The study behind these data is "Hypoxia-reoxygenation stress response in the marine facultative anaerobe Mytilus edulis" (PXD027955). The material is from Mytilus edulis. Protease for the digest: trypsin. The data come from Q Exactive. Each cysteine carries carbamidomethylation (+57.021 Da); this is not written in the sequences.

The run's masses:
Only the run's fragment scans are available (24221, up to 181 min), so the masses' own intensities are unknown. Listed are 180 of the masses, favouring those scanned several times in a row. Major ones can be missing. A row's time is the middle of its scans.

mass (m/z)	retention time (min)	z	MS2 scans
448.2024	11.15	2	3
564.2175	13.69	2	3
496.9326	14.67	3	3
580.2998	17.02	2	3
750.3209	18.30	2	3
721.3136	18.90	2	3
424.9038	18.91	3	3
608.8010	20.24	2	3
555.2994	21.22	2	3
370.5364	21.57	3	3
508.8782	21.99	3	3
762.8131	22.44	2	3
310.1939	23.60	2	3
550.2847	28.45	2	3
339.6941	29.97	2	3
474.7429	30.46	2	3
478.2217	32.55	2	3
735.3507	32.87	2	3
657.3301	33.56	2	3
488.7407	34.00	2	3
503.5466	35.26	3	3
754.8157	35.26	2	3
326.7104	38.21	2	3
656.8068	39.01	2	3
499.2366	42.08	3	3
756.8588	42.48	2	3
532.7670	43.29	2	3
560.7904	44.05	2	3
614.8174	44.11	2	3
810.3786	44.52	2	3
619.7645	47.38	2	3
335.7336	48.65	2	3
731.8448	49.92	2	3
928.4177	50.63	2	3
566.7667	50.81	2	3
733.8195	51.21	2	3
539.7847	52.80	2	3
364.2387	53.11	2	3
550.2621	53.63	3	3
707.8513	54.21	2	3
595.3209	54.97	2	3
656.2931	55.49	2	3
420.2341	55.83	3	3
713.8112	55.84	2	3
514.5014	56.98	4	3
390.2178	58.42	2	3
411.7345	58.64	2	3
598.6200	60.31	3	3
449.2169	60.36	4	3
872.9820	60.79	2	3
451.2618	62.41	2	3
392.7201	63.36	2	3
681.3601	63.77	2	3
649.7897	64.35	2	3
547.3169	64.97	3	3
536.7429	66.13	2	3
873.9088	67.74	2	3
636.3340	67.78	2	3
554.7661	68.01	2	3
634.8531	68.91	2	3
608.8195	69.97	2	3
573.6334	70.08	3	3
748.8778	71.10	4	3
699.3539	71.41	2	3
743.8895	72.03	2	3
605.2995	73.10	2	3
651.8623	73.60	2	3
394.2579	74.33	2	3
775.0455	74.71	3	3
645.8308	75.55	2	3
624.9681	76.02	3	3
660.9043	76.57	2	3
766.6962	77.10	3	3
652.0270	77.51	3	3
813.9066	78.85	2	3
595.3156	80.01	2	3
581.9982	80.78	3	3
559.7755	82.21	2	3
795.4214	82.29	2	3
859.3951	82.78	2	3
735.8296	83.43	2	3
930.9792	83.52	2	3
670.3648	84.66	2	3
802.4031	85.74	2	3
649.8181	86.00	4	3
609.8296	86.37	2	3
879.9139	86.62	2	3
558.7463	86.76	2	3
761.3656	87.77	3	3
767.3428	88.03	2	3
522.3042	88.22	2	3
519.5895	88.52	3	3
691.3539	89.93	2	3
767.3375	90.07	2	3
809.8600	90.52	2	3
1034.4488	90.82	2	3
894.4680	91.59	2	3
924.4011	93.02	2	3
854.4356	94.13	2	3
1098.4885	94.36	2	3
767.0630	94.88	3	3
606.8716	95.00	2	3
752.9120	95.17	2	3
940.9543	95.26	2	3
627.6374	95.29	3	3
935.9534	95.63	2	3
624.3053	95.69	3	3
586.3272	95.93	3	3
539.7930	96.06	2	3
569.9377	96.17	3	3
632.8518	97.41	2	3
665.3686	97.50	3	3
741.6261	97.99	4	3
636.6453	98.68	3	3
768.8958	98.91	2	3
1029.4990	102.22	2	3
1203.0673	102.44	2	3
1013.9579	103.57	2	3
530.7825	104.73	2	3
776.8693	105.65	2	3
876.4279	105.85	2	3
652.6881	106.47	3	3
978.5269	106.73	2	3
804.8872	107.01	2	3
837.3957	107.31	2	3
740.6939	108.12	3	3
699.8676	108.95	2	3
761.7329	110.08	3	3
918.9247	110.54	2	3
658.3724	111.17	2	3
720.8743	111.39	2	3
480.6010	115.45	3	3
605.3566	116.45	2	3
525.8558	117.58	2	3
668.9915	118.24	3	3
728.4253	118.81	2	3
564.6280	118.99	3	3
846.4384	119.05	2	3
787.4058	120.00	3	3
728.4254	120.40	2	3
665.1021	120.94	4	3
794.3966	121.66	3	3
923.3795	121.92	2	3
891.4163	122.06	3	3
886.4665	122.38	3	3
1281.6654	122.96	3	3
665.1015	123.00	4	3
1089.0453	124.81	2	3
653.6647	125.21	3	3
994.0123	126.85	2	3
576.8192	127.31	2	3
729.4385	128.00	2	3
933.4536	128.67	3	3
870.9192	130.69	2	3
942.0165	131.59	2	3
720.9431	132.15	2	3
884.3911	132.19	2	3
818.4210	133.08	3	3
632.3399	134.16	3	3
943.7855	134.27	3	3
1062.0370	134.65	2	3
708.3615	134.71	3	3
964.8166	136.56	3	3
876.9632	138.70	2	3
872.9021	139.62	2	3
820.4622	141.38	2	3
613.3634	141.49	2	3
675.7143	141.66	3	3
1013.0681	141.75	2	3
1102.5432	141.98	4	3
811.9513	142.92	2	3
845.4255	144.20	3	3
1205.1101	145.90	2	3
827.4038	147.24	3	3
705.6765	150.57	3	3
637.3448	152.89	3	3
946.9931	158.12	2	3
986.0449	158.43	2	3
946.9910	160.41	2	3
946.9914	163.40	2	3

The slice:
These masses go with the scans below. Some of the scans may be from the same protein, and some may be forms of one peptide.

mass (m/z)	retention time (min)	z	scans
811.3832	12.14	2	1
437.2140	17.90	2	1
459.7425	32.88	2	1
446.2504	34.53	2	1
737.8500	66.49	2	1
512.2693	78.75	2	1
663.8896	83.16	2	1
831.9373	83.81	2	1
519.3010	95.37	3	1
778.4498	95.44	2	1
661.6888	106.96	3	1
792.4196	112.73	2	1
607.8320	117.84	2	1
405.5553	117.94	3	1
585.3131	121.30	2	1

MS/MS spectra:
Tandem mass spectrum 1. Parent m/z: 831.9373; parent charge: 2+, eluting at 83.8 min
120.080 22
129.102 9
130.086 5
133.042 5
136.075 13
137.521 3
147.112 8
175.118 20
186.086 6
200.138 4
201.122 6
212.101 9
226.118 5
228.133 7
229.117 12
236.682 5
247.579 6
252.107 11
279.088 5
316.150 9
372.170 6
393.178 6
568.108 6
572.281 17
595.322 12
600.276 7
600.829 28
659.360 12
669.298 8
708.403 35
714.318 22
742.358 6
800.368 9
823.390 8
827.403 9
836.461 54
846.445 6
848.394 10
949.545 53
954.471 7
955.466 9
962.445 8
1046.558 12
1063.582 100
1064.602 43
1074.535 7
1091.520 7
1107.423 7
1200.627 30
Hits:
1. LDSFHNIQLGTVYR (firm)
From: 5'-nucleotidase domain-containing protein 3,5'-nucleotidase domain-containing protein 2 (MEDL_45069, A0A8S3TFP5)
Peak labels: 1063.58 (y9+); 836.46 (y7+); 949.55 (y8+); 708.40 (y6+); 600.83 (y10++); 120.08 (imm(F)); 714.32 (b6+); 175.12 (y1+); 572.28 (a5+); 136.08 (imm(Y)); 595.32 (y5+); 229.12 (b2+); 1046.56 (y9-NH3+); 252.11 (internal-HN); 316.15 (b3+); 955.47 (b8+); 827.40 (b7+); 600.28 (b5+); 228.13 (internal-NI); 201.12 (a2+); 200.14 (internal-NI-CO)

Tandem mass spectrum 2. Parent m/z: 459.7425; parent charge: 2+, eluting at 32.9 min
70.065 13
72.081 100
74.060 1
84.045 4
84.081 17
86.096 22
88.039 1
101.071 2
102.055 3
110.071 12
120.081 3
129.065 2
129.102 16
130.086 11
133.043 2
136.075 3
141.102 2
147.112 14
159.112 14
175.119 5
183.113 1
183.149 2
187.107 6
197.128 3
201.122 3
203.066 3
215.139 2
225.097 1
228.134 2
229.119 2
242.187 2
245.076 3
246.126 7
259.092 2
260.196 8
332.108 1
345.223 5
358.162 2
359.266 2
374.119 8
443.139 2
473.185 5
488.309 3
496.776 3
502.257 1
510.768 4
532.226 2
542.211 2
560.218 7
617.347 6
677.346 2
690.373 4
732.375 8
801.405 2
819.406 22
Hits:
1. VSDEEVIK (firm)
From: 5'-nucleotidase domain-containing protein 3,5'-nucleotidase domain-containing protein 2 (MEDL_45069, A0A8S3TFP5)
Peak labels: 72.08 (imm(V)); 86.10 (imm(L/I)); 819.41 (y7+); 84.08 (imm(K-NH3)); 129.10 (y1-H2O+); 147.11 (y1+); 159.11 (a2+); 130.09 (y1-NH3+); 732.38 (y6+); 260.20 (y2+); 374.12 (internal-DEE); 560.22 (b5+); 187.11 (b2+); 617.35 (y5+); 473.19 (internal-DEEV); 84.05 (imm(E-H2O)); 201.12 (internal-EV-CO); 245.08 (internal-DE); 102.06 (imm(E)); 488.31 (y4+); 203.07 (internal-SD); 359.27 (y3+); 532.23 (a5+); 259.09 (internal-EE); 542.21 (b5-H2O+); 358.16 (internal-EEV); 229.12 (internal-EV); 242.19 (y2-H2O+); 332.11 (internal-SDE); 88.04 (imm(D))

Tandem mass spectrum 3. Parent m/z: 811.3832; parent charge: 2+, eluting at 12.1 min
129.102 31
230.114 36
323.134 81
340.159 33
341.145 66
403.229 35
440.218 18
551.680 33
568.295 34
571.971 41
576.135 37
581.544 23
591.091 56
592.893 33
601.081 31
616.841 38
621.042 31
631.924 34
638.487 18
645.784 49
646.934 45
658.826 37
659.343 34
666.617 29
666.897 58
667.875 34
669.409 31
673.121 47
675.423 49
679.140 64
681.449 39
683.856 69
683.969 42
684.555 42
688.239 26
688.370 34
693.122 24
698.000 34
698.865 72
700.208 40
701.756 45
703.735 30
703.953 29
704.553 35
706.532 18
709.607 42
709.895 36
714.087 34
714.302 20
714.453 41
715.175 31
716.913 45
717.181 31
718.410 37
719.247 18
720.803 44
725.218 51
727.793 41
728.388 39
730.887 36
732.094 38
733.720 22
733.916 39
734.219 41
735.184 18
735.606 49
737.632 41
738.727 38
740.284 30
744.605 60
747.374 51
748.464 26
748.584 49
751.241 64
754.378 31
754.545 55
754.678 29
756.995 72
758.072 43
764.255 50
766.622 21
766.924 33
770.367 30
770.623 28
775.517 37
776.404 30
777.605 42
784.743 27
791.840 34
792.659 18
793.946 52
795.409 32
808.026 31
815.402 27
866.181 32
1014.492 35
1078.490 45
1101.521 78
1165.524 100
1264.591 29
Hits:
1. QTQVSGTNM[+15.9949]QQAANK (good)
From: ARHGAP44 (MEDL_34621, A0A8S3SK59)
Peak labels: 1165.52 (y11+); 1101.52 (y11-CH4SO+); 341.15 (b3-NH3+); 1078.49 (y10+); 230.11 (b2+); 403.23 (y4+); 1014.49 (y10-CH4SO+); 659.34 (y6+); 340.16 (b3-H2O+); 129.10 (y1-H2O+); 1264.59 (y12+)

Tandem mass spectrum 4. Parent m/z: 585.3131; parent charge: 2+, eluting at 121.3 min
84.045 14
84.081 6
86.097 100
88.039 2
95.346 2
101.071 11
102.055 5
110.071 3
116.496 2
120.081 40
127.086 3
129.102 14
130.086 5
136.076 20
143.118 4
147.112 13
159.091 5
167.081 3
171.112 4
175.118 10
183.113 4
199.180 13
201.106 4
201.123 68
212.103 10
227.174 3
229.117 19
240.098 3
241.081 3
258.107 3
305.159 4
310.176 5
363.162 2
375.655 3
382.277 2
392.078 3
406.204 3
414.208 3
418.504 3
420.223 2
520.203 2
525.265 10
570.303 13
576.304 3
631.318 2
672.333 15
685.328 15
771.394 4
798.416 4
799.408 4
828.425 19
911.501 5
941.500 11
Hits:
1. DILGVFSQYK (firm)
From: TSG101 (MEDL_51850, A0A8S3U9Q1)
Peak labels: 86.10 (imm(L/I)); 201.12 (a2+); 120.08 (imm(F)); 136.08 (imm(Y)); 229.12 (b2+); 828.43 (y7+); 672.33 (y5+); 129.10 (y1-H2O+); 84.05 (imm(Q-NH3)); 147.11 (y1+); 199.18 (internal-IL-CO); 101.07 (imm(Q)); 941.50 (y8+); 525.27 (y4+); 84.08 (imm(K-NH3)); 130.09 (y1-NH3+); 310.18 (y2+); 171.11 (internal-LG); 771.39 (y6+); 143.12 (internal-LG-CO); 576.30 (parent-H2O++); 406.20 (y7-NH3++); 227.17 (internal-IL); 88.04 (a1+); 363.16 (internal-FSQ); 420.22 (y3-H2O+)
Likely co-fragmented peptide: QELLDTFFR/2 at m/z 584.80, with 175.12 (y1+); 258.11 (b2+); 570.30 (y4+); 685.33 (y5+); 798.42 (y6+); 911.50 (y7+)

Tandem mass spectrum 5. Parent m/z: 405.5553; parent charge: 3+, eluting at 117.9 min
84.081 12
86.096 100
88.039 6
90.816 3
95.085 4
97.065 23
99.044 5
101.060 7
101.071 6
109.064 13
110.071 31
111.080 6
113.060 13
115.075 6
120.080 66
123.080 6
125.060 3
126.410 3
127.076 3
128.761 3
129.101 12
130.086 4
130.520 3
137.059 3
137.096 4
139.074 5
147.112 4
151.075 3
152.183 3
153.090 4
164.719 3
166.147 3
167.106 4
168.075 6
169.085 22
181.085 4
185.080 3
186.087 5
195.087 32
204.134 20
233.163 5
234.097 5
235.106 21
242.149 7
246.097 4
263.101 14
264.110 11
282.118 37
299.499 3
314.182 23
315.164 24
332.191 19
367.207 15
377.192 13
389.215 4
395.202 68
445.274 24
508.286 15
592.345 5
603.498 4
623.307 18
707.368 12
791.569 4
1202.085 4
Hits:
1. HGSLLDFLQGK (firm)
From: Tyrosine-protein kinase (MEDL_67357, A0A8S3VDI7)
Peak labels: 86.10 (imm(L/I)); 395.20 (b4+); 120.08 (imm(F)); 282.12 (b3+); 195.09 (b2+); 110.07 (imm(H)); 315.16 (y3-NH3+); 445.27 (y4+); 314.18 (y3-H2O+); 235.11 (internal-DF-CO); 204.13 (y2+); 332.19 (y3+); 623.31 (b6+); 367.21 (a4+); 508.29 (b5+); 263.10 (internal-DF); 377.19 (b4-H2O+); 129.10 (y1-H2O+); 707.37 (y6+); 84.08 (imm(K-NH3)); 264.11 (b3-H2O+); 242.15 (internal-LQ); 101.07 (imm(Q)); 88.04 (imm(D)); 186.09 (internal-QG); 592.35 (y5+); 130.09 (y1-NH3+); 147.11 (y1+); 389.22 (internal-FLQ)

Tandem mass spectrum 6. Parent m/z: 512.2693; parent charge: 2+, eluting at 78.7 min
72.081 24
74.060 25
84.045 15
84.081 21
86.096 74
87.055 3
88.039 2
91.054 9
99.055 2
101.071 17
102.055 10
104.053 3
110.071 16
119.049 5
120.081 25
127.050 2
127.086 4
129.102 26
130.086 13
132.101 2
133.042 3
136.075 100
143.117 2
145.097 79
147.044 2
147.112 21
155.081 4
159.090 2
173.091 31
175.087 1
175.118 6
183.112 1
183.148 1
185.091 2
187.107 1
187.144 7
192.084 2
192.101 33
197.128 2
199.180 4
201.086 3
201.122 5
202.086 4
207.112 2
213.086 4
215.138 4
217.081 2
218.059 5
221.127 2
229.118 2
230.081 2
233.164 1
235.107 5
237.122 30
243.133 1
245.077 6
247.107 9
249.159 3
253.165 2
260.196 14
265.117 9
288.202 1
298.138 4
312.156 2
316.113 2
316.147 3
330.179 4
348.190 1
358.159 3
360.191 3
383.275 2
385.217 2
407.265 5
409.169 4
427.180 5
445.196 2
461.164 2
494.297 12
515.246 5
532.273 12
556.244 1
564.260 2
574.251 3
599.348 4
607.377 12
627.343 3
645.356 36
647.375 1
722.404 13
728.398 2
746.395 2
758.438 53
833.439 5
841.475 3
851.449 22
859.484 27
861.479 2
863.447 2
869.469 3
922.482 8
Hits:
1. TAEDLSFIK (firm)
From: Tyrosine-protein kinase (MEDL_67357, A0A8S3VDI7)
Peak labels: 145.10 (a2+); 86.10 (imm(L/I)); 173.09 (b2+); 129.10 (y1-H2O+); 120.08 (imm(F)); 74.06 (a1+); 851.45 (y7+); 84.08 (imm(K-NH3)); 147.11 (y1+); 84.05 (imm(E-H2O)); 260.20 (y2+); 130.09 (y1-NH3+); 722.40 (y6+); 494.30 (y4+); 607.38 (y5+); 102.06 (imm(E)); 922.48 (y8+); 407.27 (y3+); 833.44 (y7-H2O+); 298.14 (internal-DLS-H2O); 330.18 (internal-LSF-H2O); 155.08 (b2-H2O+); 358.16 (internal-EDL); 316.15 (internal-DLS); 316.11 (internal-AED); 88.04 (imm(D)); 348.19 (internal-LSF)

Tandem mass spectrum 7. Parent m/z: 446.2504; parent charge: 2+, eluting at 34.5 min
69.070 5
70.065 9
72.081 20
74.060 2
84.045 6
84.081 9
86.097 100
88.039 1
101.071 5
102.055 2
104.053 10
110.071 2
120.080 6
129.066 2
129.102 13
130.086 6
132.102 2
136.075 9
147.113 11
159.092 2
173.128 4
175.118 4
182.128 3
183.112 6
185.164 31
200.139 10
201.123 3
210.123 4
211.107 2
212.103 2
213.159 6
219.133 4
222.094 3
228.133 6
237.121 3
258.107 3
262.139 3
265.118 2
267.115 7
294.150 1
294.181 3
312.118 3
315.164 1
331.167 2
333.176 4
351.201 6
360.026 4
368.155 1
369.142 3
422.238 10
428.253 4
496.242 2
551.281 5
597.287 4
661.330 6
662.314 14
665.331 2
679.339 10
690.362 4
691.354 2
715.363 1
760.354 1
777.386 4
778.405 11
Hits:
1. IVQEAGFK (firm)
From: Phosphoenolpyruvate phosphomutase (P56839)
Peak labels: 86.10 (imm(L/I)); 185.16 (a2+); 72.08 (imm(V)); 662.31 (y6-NH3+); 129.10 (y1-H2O+); 147.11 (y1+); 778.41 (y7+); 679.34 (y6+); 200.14 (internal-VQ-CO); 422.24 (y4+); 84.08 (imm(K-NH3)); 213.16 (b2+); 120.08 (imm(F)); 84.05 (imm(E-H2O)); 228.13 (internal-VQ); 351.20 (y3+); 661.33 (y6-H2O+); 130.09 (y1-NH3+); 551.28 (y5+); 101.07 (imm(Q)); 258.11 (internal-QE); 294.18 (y2+); 129.07 (internal-AG); 331.17 (y6-H2O++); 102.06 (imm(E))

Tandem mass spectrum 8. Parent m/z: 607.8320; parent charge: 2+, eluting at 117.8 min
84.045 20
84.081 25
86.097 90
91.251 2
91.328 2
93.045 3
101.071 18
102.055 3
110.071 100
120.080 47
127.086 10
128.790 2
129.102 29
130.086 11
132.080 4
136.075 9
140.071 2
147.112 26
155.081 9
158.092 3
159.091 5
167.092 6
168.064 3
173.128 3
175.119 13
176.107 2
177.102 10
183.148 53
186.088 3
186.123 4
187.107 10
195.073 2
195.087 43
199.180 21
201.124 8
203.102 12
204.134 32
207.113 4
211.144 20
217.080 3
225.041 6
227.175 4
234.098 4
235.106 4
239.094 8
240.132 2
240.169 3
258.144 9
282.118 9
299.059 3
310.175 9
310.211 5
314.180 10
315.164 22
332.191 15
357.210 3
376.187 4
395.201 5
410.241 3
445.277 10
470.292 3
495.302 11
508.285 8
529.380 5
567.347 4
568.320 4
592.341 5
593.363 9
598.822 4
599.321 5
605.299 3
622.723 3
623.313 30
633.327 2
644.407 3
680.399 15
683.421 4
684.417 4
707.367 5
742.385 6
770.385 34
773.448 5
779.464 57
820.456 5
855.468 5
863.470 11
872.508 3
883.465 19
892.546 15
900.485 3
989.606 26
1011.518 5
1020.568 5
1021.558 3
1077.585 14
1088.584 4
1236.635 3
Same neutral mass as scan 5, at another charge and at about the same time. Shared peaks include that scan's b5+, b6+, y1+, y2+, y3+, y4+, y5+ and y6+.
Hits:
1. HGSLLDFLQGK (firm)
From: Tyrosine-protein kinase (MEDL_67357, A0A8S3VDI7)
Peak labels: 110.07 (imm(H)); 86.10 (imm(L/I)); 120.08 (imm(F)); 195.09 (b2+); 770.39 (b7+); 204.13 (y2+); 623.31 (b6+); 129.10 (y1-H2O+); 147.11 (y1+); 84.08 (imm(K-NH3)); 315.16 (y3-NH3+); 84.05 (imm(Q-NH3)); 883.47 (b8+); 101.07 (imm(Q)); 332.19 (y3+); 1077.59 (y10+); 130.09 (y1-NH3+); 314.18 (y3-H2O+); 187.11 (y2-NH3+); 445.28 (y4+); 258.14 (internal-GSL); 282.12 (b3+); 508.29 (b5+); 201.12 (internal-SL); 167.09 (a2+); 742.39 (a7+); 707.37 (y6+); 592.34 (y5+); 820.46 (y7+); 395.20 (b4+); 1020.57 (y9+); 1011.52 (b9+); 599.32 (parent-NH3++); 855.47 (a8+); 376.19 (internal-LDF); 598.82 (parent-H2O++); 186.12 (y2-H2O+); 158.09 (internal-QG-CO); 605.30 (b6-H2O+); 173.13 (internal-SL-CO); 186.09 (internal-QG); 240.13 (internal-GSL-H2O)
Likely co-fragmented peptide: LIPIVSGLLYK/2 at m/z 608.39, with 227.18 (b2+); 310.18 (y2+); 593.36 (y5+); 680.40 (y6+); 779.46 (y7+); 892.55 (y8+)

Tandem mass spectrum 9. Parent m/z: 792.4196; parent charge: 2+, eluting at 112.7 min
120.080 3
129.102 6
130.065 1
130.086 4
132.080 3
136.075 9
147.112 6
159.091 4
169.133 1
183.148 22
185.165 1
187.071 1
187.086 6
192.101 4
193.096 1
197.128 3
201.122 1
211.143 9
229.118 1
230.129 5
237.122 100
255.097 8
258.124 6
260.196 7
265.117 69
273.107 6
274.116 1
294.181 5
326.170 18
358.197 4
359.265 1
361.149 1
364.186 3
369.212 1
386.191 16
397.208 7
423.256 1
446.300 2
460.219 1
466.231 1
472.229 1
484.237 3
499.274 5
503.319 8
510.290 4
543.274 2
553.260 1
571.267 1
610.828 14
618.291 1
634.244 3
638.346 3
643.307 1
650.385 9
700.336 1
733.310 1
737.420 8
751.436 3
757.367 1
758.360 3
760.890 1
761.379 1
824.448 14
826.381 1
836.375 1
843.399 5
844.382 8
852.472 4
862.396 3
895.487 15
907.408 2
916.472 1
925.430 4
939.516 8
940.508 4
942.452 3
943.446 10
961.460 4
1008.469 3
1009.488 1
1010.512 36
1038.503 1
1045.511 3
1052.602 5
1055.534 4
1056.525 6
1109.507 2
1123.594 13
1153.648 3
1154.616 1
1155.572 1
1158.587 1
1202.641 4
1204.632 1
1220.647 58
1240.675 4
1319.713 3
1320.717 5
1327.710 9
Hits:
1. TYVPLDASSFGSVLK (firm)
From: long-chain-fatty-acid--CoA ligase (MEDL_19201, A0A8S3R9D1)
Peak labels: 237.12 (a2+); 265.12 (b2+); 1220.65 (y12+); 1010.51 (y10+); 183.15 (internal-PL-CO); 326.17 (internal-PLD); 895.49 (y9+); 824.45 (y8+); 610.83 (y12++); 1123.59 (y11+); 211.14 (internal-PL); 136.08 (imm(Y)); 650.39 (y6+); 737.42 (y7+); 503.32 (y5+); 260.20 (y2+); 397.21 (internal-PLDA); 147.11 (y1+); 129.10 (y1-H2O+); 1320.72 (y13+ iso1); 130.09 (y1-NH3+); 1202.64 (y12-H2O+); 1319.71 (y13+); 120.08 (imm(F)); 484.24 (internal-PLDAS); 364.19 (b3+); 197.13 (internal-VP); 446.30 (y4+); 201.12 (internal-LD-CO); 359.27 (y3+); 229.12 (internal-LD); 369.21 (y7++); 571.27 (internal-PLDASS); 187.07 (internal-DA); 169.13 (internal-VP-CO)

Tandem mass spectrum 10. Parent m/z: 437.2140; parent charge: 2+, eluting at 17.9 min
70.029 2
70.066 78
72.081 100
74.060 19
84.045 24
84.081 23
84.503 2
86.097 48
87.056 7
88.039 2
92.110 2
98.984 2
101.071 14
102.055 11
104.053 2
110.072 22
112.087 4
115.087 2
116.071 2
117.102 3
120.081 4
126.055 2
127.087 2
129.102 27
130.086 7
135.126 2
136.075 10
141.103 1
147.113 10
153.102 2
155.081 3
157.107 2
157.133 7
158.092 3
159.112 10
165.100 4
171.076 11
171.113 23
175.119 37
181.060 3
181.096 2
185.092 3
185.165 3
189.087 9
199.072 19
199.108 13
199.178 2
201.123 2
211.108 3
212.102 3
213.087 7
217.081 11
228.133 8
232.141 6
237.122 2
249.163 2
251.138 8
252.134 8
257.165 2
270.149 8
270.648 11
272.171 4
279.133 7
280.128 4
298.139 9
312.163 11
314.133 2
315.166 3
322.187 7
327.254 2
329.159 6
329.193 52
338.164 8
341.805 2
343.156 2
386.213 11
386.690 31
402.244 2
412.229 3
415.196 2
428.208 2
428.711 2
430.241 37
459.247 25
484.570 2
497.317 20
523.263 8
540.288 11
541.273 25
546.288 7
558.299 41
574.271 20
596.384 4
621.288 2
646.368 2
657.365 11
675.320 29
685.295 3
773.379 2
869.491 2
Hits:
1. TPTDHFR (firm)
From: Phosphoenolpyruvate phosphomutase (P56839)
Peak labels: 70.07 (imm(P)); 175.12 (y1+); 386.69 (y6++); 675.32 (y5+); 459.25 (y3+); 171.11 (a2+); 110.07 (imm(H)); 574.27 (y4+); 74.06 (a1+); 199.11 (b2+); 338.16 (y5++); 322.19 (y2+); 329.16 (y5-H2O++); 120.08 (imm(F)); 112.09 (imm(R-NH3)); 158.09 (y1-NH3+); 314.13 (internal-PTD); 428.71 (parent-H2O++ iso1); 428.21 (parent-H2O++); 181.10 (b2-H2O+); 157.11 (y1-H2O+); 88.04 (imm(D))

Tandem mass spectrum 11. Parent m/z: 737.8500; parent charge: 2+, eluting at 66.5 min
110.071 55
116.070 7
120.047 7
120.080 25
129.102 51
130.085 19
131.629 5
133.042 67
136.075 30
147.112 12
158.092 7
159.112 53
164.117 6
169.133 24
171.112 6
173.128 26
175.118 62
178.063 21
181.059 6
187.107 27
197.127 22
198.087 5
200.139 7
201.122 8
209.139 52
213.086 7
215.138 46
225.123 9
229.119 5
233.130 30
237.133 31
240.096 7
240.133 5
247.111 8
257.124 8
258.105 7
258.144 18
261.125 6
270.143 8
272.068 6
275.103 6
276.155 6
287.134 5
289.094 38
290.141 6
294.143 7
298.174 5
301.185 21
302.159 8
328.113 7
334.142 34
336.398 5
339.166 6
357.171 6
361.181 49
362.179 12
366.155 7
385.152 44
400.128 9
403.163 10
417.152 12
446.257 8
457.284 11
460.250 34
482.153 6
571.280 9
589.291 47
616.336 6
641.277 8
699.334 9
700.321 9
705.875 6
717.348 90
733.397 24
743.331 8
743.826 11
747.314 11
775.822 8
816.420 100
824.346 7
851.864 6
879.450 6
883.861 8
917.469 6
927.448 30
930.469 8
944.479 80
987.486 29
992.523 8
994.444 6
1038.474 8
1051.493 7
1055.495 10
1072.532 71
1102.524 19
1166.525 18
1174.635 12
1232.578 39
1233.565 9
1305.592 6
Hits:
1. ELCQQVQEVADR (firm)
From: RNA helicase (MEDL_34609, A0A8S3SL76)
Peak labels: 816.42 (y7+); 717.35 (y6+); 944.48 (y8+); 1072.53 (y9+); 133.04 (imm(C(cam))); 175.12 (y1+); 361.18 (y3+); 589.29 (y5+); 215.14 (a2+); 385.15 (b3-H2O+); 1232.58 (y10+); 289.09 (internal-CQ); 460.25 (y4+); 927.45 (y8-NH3+); 417.15 (internal-CQQ); 403.16 (b3+); 1055.50 (y9-NH3+); 571.28 (y5-H2O+); 225.12 (b2-H2O+); 700.32 (y6-NH3+); 699.33 (y6-H2O+); 641.28 (b5-H2O+); 257.12 (internal-QQ); 201.12 (internal-EV-CO); 158.09 (y1-NH3+); 240.10 (internal-QE-H2O); 258.11 (internal-QE); 290.14 (y2+); 171.11 (internal-VA); 229.12 (internal-EV)

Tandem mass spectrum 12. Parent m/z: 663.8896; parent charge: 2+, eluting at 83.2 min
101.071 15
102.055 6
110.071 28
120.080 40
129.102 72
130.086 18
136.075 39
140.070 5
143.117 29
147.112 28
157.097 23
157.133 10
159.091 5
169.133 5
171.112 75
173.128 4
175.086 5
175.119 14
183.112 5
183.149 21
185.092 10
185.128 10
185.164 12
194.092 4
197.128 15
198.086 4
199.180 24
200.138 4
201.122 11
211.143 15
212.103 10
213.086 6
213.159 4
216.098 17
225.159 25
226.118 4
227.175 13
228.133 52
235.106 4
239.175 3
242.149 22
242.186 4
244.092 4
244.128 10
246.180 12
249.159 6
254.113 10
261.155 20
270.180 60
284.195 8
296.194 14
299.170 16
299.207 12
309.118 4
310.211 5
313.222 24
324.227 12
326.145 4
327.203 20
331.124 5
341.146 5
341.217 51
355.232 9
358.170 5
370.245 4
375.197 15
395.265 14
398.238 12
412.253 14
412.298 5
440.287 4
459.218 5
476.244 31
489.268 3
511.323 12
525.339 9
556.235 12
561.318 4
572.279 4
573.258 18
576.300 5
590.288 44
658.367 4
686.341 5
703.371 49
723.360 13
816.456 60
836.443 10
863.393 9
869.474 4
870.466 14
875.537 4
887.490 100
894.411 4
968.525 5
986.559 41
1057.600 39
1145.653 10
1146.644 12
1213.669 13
Hits:
1. IGVAVALLNTNNK (firm)
From: long-chain-fatty-acid--CoA ligase (MEDL_19201, A0A8S3R9D1)
Peak labels: 887.49 (y8+); 171.11 (b2+); 129.10 (y1-H2O+); 816.46 (y7+); 270.18 (b3+); 228.13 (internal-LN); 341.22 (b4+); 703.37 (y6+); 590.29 (y5+); 986.56 (y9+); 1057.60 (y10+); 476.24 (y4+); 143.12 (a2+); 147.11 (y1+); 313.22 (a4+); 199.18 (internal-LL-CO); 157.10 (internal-GV); 242.15 (internal-AVA); 327.20 (internal-GVAV); 261.16 (y2+); 130.09 (y1-NH3+); 573.26 (y5-NH3+); 216.10 (internal-NT); 375.20 (y3+); 870.47 (y8-NH3+); 412.25 (internal-ALLN); 227.18 (internal-LL); 511.32 (b6+); 244.13 (y2-NH3+); 157.13 (internal-AL-CO); 185.13 (internal-AL); 355.23 (internal-AVAL); 284.20 (internal-VAL); 459.22 (y4-NH3+); 358.17 (y3-NH3+); 686.34 (y6-NH3+); 572.28 (y5-H2O+); 869.47 (y8-H2O+); 200.14 (internal-LN-CO); 198.09 (internal-NT-H2O); 242.19 (a3+); 440.29 (b5+)

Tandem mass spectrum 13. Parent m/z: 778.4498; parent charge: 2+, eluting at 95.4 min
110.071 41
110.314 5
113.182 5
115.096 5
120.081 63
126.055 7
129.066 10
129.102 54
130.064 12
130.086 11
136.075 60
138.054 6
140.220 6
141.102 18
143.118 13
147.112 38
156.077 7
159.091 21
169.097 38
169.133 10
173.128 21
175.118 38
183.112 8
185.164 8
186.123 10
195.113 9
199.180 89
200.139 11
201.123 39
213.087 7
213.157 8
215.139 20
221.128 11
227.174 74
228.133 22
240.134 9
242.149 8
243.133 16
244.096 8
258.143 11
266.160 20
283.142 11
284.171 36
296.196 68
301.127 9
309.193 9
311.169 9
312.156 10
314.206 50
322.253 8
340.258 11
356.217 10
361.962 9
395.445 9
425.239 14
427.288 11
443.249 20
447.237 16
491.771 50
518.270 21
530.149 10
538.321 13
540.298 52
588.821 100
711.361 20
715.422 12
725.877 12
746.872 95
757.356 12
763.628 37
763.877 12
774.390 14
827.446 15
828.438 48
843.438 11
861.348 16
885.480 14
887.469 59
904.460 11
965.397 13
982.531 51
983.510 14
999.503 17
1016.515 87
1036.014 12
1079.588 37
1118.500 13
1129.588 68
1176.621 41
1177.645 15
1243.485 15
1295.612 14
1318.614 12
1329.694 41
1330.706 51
Hits:
1. LLSLLEIQQAYHK (firm)
From: ARHGAP44 (MEDL_34621, A0A8S3SK59)
Peak labels: 199.18 (a2+); 1016.52 (y8+); 227.17 (b2+); 296.20 (b3-H2O+); 1129.59 (y9+); 136.08 (imm(Y)); 887.47 (y7+); 129.10 (y1-H2O+); 314.21 (b3+); 110.07 (imm(H)); 147.11 (y1+); 284.17 (y2+); 518.27 (y4+); 443.25 (internal-SLLE); 266.16 (y2-H2O+); 447.24 (y3+); 774.39 (y6+); 757.36 (y6-NH3+); 130.09 (y1-NH3+); 427.29 (b4+); 356.22 (internal-LLE)

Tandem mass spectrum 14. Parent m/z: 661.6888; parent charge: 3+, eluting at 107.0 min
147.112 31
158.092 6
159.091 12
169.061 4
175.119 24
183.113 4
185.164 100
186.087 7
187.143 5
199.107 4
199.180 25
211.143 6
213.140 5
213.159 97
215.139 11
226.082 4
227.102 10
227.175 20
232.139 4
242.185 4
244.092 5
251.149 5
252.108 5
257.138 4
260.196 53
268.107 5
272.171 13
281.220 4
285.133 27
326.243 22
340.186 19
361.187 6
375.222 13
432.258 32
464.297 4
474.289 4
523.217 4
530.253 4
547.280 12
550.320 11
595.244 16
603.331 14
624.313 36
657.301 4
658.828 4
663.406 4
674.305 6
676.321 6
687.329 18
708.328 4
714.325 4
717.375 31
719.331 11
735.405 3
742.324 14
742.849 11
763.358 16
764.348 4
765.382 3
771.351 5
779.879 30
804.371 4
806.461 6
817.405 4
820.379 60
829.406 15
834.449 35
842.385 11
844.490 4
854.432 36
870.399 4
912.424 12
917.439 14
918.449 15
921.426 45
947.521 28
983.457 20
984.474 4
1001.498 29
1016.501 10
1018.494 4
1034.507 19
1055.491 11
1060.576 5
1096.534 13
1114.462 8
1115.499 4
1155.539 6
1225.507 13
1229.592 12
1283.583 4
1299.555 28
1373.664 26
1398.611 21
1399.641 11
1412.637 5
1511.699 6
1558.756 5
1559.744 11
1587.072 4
Hits:
1. VLIVGQGSDLFHNVEDIK (firm)
From: long-chain-fatty-acid--CoA ligase (MEDL_19201, A0A8S3R9D1)
Peak labels: 185.16 (a2+); 213.16 (b2+); 260.20 (y2+); 854.43 (y7+); 147.11 (y1+); 717.38 (y6+); 779.88 (y14++); 1001.50 (y8+); 1373.66 (y12+); 326.24 (b3+); 687.33 (y12++); 829.41 (y15++); 603.33 (y5+); 375.22 (y3+); 742.85 (y13-NH3++); 1558.76 (y14+); 658.83 (y11++); 242.19 (y2-H2O+); 984.47 (y8-NH3+)

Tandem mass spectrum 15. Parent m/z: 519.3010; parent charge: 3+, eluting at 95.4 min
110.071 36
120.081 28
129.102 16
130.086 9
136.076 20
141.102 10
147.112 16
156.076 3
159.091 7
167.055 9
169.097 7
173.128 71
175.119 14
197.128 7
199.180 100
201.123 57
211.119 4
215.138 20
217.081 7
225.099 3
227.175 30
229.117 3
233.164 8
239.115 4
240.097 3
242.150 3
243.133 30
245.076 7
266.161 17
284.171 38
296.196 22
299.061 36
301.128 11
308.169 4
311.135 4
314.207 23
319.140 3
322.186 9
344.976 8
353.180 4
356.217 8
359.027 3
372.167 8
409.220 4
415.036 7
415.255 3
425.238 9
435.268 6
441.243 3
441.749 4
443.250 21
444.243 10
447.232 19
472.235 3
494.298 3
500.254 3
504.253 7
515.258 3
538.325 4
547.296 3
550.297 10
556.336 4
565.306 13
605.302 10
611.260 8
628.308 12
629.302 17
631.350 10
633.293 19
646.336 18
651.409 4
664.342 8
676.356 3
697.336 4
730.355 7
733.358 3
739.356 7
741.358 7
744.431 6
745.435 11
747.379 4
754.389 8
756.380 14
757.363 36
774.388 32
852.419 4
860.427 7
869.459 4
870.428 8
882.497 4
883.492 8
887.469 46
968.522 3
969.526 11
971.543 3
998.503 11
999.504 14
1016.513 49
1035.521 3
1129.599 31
Same neutral mass as scan 13, at another charge and at about the same time. Shared peaks include scan 13's b3+, y1+, y2+, y3+, y6+, y7+, y8+ and y9+.
Hits:
1. LLSLLEIQQAYHK (firm)
From: ARHGAP44 (MEDL_34621, A0A8S3SK59)
Peak labels: 199.18 (a2+); 173.13 (internal-LS-CO); 201.12 (internal-LS); 1016.51 (y8+); 887.47 (y7+); 284.17 (y2+); 110.07 (imm(H)); 757.36 (y6-NH3+); 774.39 (y6+); 1129.60 (y9+); 243.13 (internal-LE); 227.18 (b2+); 314.21 (b3+); 296.20 (b3-H2O+); 443.25 (internal-SLLE); 215.14 (internal-LE-CO); 136.08 (imm(Y)); 447.23 (y3+); 266.16 (y2-H2O+); 629.30 (y5-NH3+); 129.10 (y1-H2O+); 147.11 (y1+); 565.31 (y9++); 301.13 (internal-YH); 998.50 (y8-H2O+); 444.24 (y7++); 130.09 (y1-NH3+); 356.22 (internal-LLE); 372.17 (internal-AYH); 651.41 (b6-H2O+); 441.24 (internal-IQQA); 242.15 (internal-IQ)

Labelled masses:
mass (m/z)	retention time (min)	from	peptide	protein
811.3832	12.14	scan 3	QTQVSGTNM[+15.9949]QQAANK	ARHGAP44 (A0A8S3SK59)
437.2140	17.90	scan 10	TPTDHFR	Phosphoenolpyruvate phosphomutase (P56839)
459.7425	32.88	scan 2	VSDEEVIK	5'-nucleotidase domain-containing protein 3,5'-nucleotidase domain-containing protein 2 (A0A8S3TFP5)
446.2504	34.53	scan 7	IVQEAGFK	Phosphoenolpyruvate phosphomutase (P56839)
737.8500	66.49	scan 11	ELCQQVQEVADR	RNA helicase (A0A8S3SL76)
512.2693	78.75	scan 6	TAEDLSFIK	Tyrosine-protein kinase (A0A8S3VDI7)
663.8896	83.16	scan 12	IGVAVALLNTNNK	long-chain-fatty-acid--CoA ligase (A0A8S3R9D1)
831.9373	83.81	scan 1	LDSFHNIQLGTVYR	5'-nucleotidase domain-containing protein 3,5'-nucleotidase domain-containing protein 2 (A0A8S3TFP5)
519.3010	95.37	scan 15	LLSLLEIQQAYHK	ARHGAP44 (A0A8S3SK59)
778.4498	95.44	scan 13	LLSLLEIQQAYHK	ARHGAP44 (A0A8S3SK59)
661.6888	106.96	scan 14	VLIVGQGSDLFHNVEDIK	long-chain-fatty-acid--CoA ligase (A0A8S3R9D1)
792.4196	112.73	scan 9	TYVPLDASSFGSVLK	long-chain-fatty-acid--CoA ligase (A0A8S3R9D1)
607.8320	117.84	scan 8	HGSLLDFLQGK	Tyrosine-protein kinase (A0A8S3VDI7)
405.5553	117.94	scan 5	HGSLLDFLQGK	Tyrosine-protein kinase (A0A8S3VDI7)
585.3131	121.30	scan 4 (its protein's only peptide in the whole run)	DILGVFSQYK	TSG101 (A0A8S3U9Q1) (rests on one peptide)

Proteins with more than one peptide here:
- Scans 1 and 2: 2 peptides of 5'-nucleotidase domain-containing protein 3,5'-nucleotidase domain-containing protein 2 (MEDL_45069, A0A8S3TFP5). These scans cover residues 147-160 and 165-172 of its 515 residues.
- Scans 3, 13 and 15: 2 peptides of ARHGAP44 (MEDL_34621, A0A8S3SK59). These scans cover residues 167-181 and 221-233 of its 881 residues.
- Scans 5, 6 and 8: 2 peptides of Tyrosine-protein kinase (MEDL_67357, A0A8S3VDI7). These scans cover residues 86-94 and 333-343 of its 523 residues.
- Scans 7 and 10: 2 peptides of Phosphoenolpyruvate phosphomutase (P56839). These scans cover residues 34-41 and 222-228 of its 295 residues.
- Scans 9, 12 and 14: 3 peptides of long-chain-fatty-acid--CoA ligase (MEDL_19201, A0A8S3R9D1). These scans cover residues 129-141, 156-173 and 593-607 of its 610 residues.